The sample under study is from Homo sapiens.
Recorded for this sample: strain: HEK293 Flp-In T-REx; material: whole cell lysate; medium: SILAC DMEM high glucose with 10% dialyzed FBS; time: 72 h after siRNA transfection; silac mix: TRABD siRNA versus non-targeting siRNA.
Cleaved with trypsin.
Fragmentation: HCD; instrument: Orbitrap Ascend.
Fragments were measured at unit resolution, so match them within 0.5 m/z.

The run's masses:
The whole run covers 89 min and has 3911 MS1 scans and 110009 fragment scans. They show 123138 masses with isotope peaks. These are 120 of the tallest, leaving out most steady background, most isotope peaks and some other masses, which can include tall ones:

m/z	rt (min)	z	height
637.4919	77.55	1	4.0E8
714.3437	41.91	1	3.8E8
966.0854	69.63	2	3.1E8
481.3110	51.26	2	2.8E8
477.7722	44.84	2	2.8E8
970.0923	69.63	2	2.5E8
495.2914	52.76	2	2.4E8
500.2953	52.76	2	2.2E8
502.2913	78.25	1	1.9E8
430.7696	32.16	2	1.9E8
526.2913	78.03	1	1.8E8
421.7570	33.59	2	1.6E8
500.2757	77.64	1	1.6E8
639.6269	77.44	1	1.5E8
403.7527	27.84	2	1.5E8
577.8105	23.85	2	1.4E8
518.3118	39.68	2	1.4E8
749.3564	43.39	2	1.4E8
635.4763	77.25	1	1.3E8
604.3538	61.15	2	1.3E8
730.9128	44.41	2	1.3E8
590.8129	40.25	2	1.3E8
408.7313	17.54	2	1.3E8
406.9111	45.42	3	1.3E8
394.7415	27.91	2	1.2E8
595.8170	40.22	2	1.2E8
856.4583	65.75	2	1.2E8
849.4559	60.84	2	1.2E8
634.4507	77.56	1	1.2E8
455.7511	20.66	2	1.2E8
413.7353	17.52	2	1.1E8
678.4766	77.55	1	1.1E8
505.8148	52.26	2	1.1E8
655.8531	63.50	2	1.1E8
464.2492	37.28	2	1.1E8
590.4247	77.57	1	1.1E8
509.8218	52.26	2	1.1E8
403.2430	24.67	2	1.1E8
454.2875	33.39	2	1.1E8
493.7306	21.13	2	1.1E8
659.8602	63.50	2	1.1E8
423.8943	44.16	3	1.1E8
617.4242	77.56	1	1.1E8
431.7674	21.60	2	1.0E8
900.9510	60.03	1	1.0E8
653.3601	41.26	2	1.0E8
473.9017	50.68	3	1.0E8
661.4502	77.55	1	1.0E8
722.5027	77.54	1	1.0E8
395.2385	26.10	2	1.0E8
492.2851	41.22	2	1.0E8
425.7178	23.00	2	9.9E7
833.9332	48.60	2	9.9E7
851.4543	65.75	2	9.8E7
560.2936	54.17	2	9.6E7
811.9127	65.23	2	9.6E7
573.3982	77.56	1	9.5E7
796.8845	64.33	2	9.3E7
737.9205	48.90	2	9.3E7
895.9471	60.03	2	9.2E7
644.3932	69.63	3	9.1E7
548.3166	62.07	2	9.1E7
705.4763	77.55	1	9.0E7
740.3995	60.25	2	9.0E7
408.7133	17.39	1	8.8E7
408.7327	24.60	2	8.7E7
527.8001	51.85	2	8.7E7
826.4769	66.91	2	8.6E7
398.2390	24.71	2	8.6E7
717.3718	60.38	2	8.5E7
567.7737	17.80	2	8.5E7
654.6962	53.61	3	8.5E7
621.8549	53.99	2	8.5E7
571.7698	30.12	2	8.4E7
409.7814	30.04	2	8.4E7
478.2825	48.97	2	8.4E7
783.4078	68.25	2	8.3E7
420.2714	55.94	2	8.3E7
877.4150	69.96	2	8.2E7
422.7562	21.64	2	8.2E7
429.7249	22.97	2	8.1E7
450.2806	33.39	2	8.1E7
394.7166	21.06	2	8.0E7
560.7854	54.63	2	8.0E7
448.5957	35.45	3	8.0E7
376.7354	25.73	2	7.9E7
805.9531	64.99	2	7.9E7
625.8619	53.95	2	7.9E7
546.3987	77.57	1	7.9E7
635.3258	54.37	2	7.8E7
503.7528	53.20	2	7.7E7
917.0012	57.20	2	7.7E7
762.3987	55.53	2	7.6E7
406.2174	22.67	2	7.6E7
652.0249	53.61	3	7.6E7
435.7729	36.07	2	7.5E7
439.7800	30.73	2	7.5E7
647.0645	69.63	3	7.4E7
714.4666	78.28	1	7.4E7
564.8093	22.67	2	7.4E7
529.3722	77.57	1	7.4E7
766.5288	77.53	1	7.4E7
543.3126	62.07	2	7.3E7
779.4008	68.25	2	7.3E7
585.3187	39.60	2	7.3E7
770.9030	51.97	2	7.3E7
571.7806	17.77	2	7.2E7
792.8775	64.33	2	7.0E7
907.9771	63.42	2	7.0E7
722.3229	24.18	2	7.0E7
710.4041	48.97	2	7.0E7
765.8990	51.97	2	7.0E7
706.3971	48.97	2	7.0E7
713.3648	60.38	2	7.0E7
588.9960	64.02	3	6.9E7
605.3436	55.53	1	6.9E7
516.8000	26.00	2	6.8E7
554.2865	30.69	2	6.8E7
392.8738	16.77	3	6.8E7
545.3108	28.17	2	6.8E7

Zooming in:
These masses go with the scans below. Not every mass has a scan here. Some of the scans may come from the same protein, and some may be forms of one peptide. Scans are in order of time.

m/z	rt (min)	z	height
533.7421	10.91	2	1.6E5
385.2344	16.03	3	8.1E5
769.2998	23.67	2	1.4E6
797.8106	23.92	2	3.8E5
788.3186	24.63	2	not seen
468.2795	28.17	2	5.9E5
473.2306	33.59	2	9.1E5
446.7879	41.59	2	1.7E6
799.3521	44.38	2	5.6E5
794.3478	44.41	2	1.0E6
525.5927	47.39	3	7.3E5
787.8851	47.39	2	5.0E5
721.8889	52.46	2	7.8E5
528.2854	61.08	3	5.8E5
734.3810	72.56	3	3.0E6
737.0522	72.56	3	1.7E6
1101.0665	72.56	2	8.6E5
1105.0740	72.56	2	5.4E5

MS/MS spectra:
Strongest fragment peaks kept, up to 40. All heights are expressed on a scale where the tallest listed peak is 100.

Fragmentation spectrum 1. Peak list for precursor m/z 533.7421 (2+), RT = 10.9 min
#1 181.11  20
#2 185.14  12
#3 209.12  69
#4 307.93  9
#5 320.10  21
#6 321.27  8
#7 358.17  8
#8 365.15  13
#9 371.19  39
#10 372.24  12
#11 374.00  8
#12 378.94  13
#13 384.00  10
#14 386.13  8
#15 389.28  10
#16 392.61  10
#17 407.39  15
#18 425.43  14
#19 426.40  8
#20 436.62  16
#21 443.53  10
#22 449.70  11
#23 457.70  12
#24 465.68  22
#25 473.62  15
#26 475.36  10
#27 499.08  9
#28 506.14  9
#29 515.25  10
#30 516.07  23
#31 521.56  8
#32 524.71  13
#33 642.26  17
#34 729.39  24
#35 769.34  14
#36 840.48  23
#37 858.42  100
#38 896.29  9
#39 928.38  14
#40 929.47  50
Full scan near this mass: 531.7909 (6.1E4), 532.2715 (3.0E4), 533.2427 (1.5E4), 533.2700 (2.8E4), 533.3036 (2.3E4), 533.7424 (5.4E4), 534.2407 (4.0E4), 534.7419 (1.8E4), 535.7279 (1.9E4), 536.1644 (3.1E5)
Best candidate: HAESVGDGER(+10.01)
Reliability: 99%
Identified fragments: 181.11 is a2; 185.14 is y1; 209.12 is b2; 320.10 is b3-H2O; 365.15 is y7++; 371.19 is y3; 372.24 is y3 isotope; 524.71 is precursor-H2O++; 642.26 is y6; 729.39 is y7; 858.42 is y8; 929.47 is y9

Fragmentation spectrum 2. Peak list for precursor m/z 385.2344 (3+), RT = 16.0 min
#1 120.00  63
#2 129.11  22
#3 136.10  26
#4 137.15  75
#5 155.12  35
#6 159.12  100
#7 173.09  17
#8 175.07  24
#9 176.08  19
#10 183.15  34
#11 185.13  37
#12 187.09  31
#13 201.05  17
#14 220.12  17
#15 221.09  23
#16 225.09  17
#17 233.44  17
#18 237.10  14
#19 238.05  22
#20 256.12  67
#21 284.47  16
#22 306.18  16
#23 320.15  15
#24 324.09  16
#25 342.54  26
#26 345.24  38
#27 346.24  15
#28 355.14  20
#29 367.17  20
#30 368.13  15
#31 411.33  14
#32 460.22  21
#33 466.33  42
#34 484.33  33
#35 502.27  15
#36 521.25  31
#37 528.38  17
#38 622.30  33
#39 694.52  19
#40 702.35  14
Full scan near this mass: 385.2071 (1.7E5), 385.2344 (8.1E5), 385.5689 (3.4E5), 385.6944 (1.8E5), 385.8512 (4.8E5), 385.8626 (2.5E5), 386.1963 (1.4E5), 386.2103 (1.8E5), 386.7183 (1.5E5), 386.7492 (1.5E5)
Best candidate: SVHK(+8.01)VEPITK(+8.01)
Reliability: 99%
Identified fragments: 137.15 is y1-H2O; 155.12 is y1; 159.12 is a2; 185.13 is y3++; 187.09 is b2; 256.12 is y2; 306.18 is b3-H2O; 324.09 is b3; 460.22 is b4; 466.33 is y4; 484.33 is y8++; 694.52 is y6

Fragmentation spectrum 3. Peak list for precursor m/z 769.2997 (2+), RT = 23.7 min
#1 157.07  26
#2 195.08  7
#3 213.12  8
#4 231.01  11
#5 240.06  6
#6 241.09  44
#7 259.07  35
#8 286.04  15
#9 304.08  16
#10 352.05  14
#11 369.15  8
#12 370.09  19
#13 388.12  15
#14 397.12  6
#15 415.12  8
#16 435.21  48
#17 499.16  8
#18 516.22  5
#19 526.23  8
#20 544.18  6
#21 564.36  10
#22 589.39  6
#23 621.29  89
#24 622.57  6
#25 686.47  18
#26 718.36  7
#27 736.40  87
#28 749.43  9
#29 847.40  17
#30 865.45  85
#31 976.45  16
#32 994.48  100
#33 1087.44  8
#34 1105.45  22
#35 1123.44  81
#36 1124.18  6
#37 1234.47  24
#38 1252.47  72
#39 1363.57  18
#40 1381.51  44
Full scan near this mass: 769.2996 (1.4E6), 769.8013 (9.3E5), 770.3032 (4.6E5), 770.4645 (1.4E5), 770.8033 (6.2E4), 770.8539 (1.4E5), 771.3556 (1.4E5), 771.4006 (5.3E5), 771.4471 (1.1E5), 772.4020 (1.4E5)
Best candidate: GVEEEEEDGEMRE
Reliability: 99%
Identified fragments: 157.07 is b2; 286.04 is b3; 304.08 is y2; 397.12 is b4-H2O; 415.12 is b4; 435.21 is y3; 516.22 is a5; 526.23 is b5-H2O; 544.18 is b5; 564.36 is y4; 621.29 is y5; 718.36 is y6-H2O; 736.40 is y6; 847.40 is y7-H2O; 865.45 is y7; 976.45 is y8-H2O; 994.48 is y8; 1105.45 is y9-H2O; 1123.44 is y9; 1234.47 is b11; 1252.47 is y10; 1363.57 is y11-H2O; 1381.51 is y11

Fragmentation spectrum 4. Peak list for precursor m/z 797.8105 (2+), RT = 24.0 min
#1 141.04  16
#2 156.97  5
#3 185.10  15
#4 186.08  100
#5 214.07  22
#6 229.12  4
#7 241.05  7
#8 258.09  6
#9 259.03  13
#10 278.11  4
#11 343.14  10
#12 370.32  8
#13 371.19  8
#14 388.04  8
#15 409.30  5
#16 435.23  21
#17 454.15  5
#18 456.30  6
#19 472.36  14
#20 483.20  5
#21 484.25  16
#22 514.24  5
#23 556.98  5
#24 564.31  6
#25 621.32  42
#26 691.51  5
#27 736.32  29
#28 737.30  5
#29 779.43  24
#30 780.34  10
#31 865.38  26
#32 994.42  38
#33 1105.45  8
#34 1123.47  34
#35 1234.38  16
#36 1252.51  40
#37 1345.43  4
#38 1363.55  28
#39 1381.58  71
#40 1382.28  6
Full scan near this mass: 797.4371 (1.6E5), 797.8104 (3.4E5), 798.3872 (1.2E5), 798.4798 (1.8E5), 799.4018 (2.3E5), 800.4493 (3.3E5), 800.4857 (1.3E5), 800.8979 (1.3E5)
Relative to scan 3, the neutral mass is about 57.02 Da heavier. The peaks in common include scan 3's y4, y5, y6, y7, y8, y9, y10 and y11. Moved by the same mass: that scan's b2 to 214.07, b3 to 343.14, b4 to 472.36.
Best candidate: (+57.02)-GVEEEEEDGEMRE
Reliability: 60%
Identified fragments: 186.08 is a2; 214.07 is b2; 343.14 is b3; 435.23 is y3; 454.15 is b4-H2O; 472.36 is b4; 564.31 is y4; 621.32 is y5; 691.51 is y11++; 736.32 is y6; 737.30 is y6 isotope; 865.38 is y7; 994.42 is y8; 1105.45 is y9-H2O; 1123.47 is y9; 1252.51 is y10; 1363.55 is y11-H2O; 1381.58 is y11

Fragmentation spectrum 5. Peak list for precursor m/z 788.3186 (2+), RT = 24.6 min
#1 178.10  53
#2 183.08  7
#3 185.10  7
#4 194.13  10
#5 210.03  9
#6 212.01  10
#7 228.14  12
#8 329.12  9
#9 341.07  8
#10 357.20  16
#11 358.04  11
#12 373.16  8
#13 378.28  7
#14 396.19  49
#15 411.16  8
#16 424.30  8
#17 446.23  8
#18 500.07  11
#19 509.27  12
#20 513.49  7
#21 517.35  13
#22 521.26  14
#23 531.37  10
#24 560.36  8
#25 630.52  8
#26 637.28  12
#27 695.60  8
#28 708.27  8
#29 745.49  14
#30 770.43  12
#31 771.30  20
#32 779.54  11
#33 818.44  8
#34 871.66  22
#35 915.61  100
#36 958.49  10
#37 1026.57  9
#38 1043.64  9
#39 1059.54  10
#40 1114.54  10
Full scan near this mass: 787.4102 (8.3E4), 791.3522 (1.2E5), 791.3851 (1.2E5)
Best candidate: C(+57.02)PDGSTC(+57.02)C(+57.02)ELPSGK(+8.01)
Reliability: 99%
Identified fragments: 194.13 is y2-H2O; 212.01 is y2; 373.16 is b3; 378.28 is y4-H2O; 396.19 is y4; 509.27 is y5; 517.35 is b5; 521.26 is y9-H2O++; 708.27 is y13++; 779.54 is precursor-H2O++; 958.49 is y8; 1059.54 is y9

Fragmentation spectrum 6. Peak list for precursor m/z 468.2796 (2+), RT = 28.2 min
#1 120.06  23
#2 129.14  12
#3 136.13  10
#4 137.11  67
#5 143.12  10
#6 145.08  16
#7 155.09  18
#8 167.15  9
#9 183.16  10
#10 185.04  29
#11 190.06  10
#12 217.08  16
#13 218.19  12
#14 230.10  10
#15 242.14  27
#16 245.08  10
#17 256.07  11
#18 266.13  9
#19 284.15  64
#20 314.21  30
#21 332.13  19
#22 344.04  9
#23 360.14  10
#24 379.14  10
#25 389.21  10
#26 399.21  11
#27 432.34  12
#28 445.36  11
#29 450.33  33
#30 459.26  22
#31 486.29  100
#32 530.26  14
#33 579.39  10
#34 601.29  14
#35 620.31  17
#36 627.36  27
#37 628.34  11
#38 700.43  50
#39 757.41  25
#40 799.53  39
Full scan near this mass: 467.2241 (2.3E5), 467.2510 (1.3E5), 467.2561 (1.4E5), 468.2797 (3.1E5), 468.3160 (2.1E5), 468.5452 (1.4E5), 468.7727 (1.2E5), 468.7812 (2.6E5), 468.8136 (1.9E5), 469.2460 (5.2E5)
Best candidate: K(+8.01)VVDPFSK(+8.01)
Reliability: 99%
Identified fragments: 120.06 is immonium F; 137.11 is y1-H2O; 155.09 is y1; 242.14 is y2; 389.21 is y3; 432.34 is b4-H2O; 450.33 is b4; 459.26 is precursor-H2O++; 486.29 is y4; 530.26 is b5-NH3; 601.29 is y5; 700.43 is y6; 799.53 is y7

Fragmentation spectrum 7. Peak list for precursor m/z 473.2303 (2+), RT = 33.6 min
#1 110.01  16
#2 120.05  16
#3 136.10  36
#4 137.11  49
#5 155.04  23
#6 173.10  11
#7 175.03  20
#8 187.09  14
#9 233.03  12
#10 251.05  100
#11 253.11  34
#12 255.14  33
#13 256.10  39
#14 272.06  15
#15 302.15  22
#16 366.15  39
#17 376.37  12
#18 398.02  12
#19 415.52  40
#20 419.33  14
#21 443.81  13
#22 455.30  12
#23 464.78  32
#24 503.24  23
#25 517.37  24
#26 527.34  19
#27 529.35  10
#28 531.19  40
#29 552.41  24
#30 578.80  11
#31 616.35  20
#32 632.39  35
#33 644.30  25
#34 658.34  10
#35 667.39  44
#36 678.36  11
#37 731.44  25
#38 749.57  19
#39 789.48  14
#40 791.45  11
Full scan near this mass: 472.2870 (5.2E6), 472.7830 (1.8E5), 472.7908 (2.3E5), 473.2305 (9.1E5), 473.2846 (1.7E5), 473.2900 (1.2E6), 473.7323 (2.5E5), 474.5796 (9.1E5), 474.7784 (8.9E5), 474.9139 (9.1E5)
Best candidate: DYDHLFK(+8.01)
Reliability: 99%
Identified fragments: 110.01 is immonium H; 120.05 is immonium F; 136.10 is immonium Y; 137.11 is y1-H2O; 155.04 is y1; 251.05 is a2; 302.15 is y2; 366.15 is a3; 415.52 is y3 or y6++; 531.19 is b4; 552.41 is y4; 644.30 is b5; 667.39 is y5; 791.45 is b6

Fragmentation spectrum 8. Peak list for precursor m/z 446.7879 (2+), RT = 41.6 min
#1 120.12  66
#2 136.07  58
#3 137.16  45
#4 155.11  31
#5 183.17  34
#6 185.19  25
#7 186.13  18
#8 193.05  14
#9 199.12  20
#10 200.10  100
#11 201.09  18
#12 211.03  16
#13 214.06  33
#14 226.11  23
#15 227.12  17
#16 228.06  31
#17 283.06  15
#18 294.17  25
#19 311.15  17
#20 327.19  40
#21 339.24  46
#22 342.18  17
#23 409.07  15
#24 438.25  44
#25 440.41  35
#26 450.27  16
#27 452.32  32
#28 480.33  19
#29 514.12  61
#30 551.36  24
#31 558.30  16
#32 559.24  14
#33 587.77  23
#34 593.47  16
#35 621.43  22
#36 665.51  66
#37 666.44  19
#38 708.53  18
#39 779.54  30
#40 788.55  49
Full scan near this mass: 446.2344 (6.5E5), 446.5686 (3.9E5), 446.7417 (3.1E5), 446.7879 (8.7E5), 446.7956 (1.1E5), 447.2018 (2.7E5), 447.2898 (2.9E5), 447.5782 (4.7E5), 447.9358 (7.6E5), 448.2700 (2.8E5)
Best candidate: NLNVILAK(+8.01)
Reliability: 99%
Identified fragments: 155.11 is y1; 200.10 is a2; 211.03 is b2-NH3; 226.11 is y2; 228.06 is b2; 339.24 is y3; 342.18 is b3; 452.32 is y4; 551.36 is y5; 665.51 is y6; 666.44 is y6 isotope

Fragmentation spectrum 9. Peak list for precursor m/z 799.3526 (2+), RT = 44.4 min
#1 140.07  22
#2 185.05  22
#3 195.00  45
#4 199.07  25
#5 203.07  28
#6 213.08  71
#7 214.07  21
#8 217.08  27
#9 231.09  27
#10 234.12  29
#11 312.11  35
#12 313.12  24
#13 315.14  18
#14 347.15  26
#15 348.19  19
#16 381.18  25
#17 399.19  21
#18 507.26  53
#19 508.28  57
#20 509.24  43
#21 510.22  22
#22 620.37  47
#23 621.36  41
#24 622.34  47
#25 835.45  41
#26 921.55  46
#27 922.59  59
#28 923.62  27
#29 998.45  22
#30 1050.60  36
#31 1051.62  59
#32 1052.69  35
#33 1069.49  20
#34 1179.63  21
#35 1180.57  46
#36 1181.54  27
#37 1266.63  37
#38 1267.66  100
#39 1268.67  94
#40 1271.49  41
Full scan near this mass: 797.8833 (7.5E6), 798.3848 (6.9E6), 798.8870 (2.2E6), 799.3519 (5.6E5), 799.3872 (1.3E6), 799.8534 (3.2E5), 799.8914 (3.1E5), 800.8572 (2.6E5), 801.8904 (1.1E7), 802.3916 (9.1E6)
Best candidate: GGLVSDAYGEDDFSR(+10.01)
Reliability: 85%
Identified fragments: 185.05 is y1; 835.45 is y7; 998.45 is y8; 1069.49 is y9; 1179.63 is b12; 1271.49 is y11

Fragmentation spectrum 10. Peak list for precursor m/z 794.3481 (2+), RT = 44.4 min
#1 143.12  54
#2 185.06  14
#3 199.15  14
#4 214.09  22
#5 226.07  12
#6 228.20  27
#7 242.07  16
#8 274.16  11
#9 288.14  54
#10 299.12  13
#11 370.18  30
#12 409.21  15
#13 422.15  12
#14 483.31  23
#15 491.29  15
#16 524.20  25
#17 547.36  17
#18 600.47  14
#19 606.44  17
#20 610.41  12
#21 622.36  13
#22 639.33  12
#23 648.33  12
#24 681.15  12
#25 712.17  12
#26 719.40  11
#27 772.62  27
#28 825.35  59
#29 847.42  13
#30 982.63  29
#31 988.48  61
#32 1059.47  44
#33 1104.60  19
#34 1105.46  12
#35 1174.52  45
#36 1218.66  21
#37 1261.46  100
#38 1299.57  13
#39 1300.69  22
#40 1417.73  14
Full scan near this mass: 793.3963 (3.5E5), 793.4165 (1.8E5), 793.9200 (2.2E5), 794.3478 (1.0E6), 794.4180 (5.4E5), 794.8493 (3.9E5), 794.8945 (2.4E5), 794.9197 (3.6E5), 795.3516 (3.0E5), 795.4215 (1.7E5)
Against scan 9, this peptide measures about 10.01 Da lighter. Moved by the same mass: that scan's y7 to 825.35, y8 to 988.48, y9 to 1059.47, y11 to 1261.46.
Best candidate: GGLVSDAYGEDDFSR
Reliability: 99%
Identified fragments: 228.20 is b3; 409.21 is y3; 524.20 is y4; 600.47 is b7; 622.36 is y5-NH3 or y11-H2O++; 639.33 is y5; 681.15 is y12++; 825.35 is y7; 988.48 is y8; 1059.47 is y9; 1174.52 is y10; 1261.46 is y11

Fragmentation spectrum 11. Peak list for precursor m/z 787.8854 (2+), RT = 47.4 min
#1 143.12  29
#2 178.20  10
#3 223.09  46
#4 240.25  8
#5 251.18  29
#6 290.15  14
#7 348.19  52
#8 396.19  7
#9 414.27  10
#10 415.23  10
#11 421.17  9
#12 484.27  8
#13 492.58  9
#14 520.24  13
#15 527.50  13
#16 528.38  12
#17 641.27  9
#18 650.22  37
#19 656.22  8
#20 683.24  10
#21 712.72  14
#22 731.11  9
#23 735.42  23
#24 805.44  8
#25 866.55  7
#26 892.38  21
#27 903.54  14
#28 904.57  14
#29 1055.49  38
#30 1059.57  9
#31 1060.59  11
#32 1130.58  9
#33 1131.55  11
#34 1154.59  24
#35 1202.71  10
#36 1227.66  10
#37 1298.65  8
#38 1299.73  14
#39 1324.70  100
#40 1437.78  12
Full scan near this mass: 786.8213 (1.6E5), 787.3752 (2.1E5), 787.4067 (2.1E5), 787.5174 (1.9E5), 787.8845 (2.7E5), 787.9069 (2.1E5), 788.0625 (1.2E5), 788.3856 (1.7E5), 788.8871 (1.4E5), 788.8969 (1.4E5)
Best candidate: HIGLVYSGMGPDYR(+10.01)
Reliability: 99%
Identified fragments: 223.09 is a2; 251.18 is b2; 290.15 is b3-H2O; 348.19 is y2; 414.27 is b8++; 421.17 is b4; 520.24 is b5; 805.44 is y7; 892.38 is y8; 1055.49 is y9; 1154.59 is y10; 1227.66 is b12; 1324.70 is y12; 1437.78 is y13

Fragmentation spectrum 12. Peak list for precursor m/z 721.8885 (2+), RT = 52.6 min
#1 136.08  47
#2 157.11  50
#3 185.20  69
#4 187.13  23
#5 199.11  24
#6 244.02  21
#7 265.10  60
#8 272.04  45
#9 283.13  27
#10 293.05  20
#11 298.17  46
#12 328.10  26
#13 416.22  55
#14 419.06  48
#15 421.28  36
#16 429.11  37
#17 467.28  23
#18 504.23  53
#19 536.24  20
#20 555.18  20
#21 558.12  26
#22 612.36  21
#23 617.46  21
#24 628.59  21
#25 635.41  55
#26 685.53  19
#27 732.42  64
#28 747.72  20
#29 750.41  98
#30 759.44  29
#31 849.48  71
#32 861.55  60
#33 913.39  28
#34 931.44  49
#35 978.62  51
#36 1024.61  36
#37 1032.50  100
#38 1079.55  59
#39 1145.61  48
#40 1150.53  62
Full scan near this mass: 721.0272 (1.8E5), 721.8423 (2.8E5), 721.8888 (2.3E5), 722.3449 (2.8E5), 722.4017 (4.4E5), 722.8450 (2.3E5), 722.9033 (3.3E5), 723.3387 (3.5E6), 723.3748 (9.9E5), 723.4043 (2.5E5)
Best candidate: ALLLTGDFSQAGNK(+8.01)
Reliability: 90%
Identified fragments: 157.11 is a2; 185.20 is b2; 298.17 is b3; 612.36 is y6; 759.44 is y7; 913.39 is y9-H2O; 931.44 is y9; 1032.50 is y10; 1145.61 is y11

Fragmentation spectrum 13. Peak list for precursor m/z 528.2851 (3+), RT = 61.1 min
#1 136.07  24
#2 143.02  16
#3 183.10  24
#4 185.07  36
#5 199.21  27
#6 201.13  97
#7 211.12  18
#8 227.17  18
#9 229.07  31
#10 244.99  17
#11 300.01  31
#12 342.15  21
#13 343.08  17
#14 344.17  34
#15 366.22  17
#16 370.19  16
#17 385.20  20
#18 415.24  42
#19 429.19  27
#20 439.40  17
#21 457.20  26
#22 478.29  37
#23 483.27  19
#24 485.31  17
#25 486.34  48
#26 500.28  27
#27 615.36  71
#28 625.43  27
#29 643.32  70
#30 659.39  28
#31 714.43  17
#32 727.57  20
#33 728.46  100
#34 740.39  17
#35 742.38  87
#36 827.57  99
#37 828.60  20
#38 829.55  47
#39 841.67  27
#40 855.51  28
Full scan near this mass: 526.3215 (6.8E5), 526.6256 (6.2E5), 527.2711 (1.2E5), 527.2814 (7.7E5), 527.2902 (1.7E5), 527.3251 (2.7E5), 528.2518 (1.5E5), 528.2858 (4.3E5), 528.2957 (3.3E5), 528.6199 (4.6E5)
Best candidate: VHEYNVLLETLSR(+10.01)
Reliability: 98%
Identified fragments: 136.07 is immonium Y; 185.07 is y1; 366.22 is b3; 385.20 is y3; 486.34 is y4; 615.36 is y5; 643.32 is b5; 728.46 is y6; 742.38 is b6 or y12++; 841.67 is y7; 855.51 is b7

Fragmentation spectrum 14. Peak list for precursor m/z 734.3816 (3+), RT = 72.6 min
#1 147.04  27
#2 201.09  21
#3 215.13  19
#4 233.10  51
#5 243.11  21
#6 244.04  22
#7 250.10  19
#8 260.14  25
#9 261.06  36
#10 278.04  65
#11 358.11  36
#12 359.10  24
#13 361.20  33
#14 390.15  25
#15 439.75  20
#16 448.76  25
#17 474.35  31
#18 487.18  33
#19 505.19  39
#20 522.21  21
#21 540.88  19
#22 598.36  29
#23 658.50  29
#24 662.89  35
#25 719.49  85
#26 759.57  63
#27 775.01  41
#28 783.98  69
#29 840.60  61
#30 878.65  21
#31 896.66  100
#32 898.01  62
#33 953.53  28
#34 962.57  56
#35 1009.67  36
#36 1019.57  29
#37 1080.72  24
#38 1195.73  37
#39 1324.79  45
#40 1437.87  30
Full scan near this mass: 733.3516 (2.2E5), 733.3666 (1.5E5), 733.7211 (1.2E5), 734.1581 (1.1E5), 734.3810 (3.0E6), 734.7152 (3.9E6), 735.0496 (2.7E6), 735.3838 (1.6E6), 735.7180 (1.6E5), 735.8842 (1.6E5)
Best candidate: YNEDLELEDAIHTAILTLK
Reliability: 99%
Identified fragments: 147.04 is y1; 243.11 is y2-NH3; 250.10 is a2; 260.14 is y2 or b2-H2O; 278.04 is b2; 361.20 is y3; 390.15 is b3-NH3; 448.76 is y8++; 474.35 is y4; 505.19 is y9++ or b4-NH3; 522.21 is b4; 540.88 is y10++; 598.36 is y11++; 658.50 is y6; 662.89 is y12++; 719.49 is y13++; 759.57 is y7; 783.98 is y14++; 840.60 is y15++; 878.65 is y8-H2O; 896.66 is y8; 898.01 is y16++; 953.53 is y17-H2O++; 962.57 is y17++; 1009.67 is y9; 1080.72 is y10; 1195.73 is y11; 1324.79 is y12; 1437.87 is y13

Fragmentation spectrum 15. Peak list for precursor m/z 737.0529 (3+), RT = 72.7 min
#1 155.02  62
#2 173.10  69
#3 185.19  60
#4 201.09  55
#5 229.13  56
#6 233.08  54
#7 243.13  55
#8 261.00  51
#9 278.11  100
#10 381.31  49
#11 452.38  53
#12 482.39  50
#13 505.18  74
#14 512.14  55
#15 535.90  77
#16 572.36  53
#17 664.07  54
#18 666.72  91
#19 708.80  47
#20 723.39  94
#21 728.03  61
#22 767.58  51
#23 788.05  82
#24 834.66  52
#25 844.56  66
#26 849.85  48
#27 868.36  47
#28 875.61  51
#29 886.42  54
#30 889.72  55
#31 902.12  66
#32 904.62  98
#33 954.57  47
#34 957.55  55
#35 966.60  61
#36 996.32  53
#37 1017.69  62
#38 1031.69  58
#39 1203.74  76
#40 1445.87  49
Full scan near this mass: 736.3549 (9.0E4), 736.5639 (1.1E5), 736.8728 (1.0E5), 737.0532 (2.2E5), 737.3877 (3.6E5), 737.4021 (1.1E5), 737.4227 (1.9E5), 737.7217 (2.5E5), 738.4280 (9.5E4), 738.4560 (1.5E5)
Against scan 14, the neutral mass is about 8.01 Da heavier. Recurring here: scan 14's b2. Moved by the same mass: that scan's y1 to 155.02, y4 to 482.39, y7 to 767.58, y8 to 904.62, y9 to 1017.69.
Best candidate: YNEDLELEDAIHTAILTLK(+8.01)
Reliability: 99%
Identified fragments: 155.02 is y1; 185.19 is y3++; 278.11 is b2; 482.39 is y4; 505.18 is b4-NH3; 723.39 is y13++; 767.58 is y7; 788.05 is y14++; 844.56 is y15++; 902.12 is y16++; 904.62 is y8; 966.60 is y17++; 1017.69 is y9; 1203.74 is y11; 1445.87 is y13

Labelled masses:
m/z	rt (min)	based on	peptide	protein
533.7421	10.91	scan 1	HAESVGDGER(+10.01)	LRPAP1
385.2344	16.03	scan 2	SVHK(+8.01)VEPITK(+8.01)	PSMA2
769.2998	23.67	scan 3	GVEEEEEDGEMRE	SNRPF
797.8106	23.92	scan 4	(+57.02)-GVEEEEEDGEMRE (uncertain)	SNRPF, if the peptide is right
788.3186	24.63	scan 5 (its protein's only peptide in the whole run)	C(+57.02)PDGSTC(+57.02)C(+57.02)ELPSGK(+8.01)	GRN (rests on one peptide)
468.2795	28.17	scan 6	K(+8.01)VVDPFSK(+8.01)	RPS3A
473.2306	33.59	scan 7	DYDHLFK(+8.01)	RAB35
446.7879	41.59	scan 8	NLNVILAK(+8.01)	LRPAP1
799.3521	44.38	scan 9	GGLVSDAYGEDDFSR(+10.01)	SAP30BP
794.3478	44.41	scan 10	GGLVSDAYGEDDFSR	SAP30BP
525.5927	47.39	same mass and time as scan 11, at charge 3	HIGLVYSGMGPDYR(+10.01)	PSMA2
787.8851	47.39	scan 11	HIGLVYSGMGPDYR(+10.01)	PSMA2
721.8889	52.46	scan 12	ALLLTGDFSQAGNK(+8.01)	MRPL46
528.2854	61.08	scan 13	VHEYNVLLETLSR(+10.01)	LRPAP1
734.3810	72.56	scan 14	YNEDLELEDAIHTAILTLK	PSMA2
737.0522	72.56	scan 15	YNEDLELEDAIHTAILTLK(+8.01)	PSMA2
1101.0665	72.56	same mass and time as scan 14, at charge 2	YNEDLELEDAIHTAILTLK	PSMA2
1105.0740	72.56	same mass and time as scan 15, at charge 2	YNEDLELEDAIHTAILTLK(+8.01)	PSMA2

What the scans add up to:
- Scans 1, 8 and 13: 3 peptides of Alpha-2-macroglobulin receptor-associated protein (LRPAP1, P30533). These scans cover residues 114-121, 183-195 and 307-316 of its 357 residues.
- Scans 2, 11, 14 and 15: 3 peptides of Proteasome subunit alpha type-2 (PSMA2, P25787). These scans cover residues 61-84 and 178-196 of its 234 residues.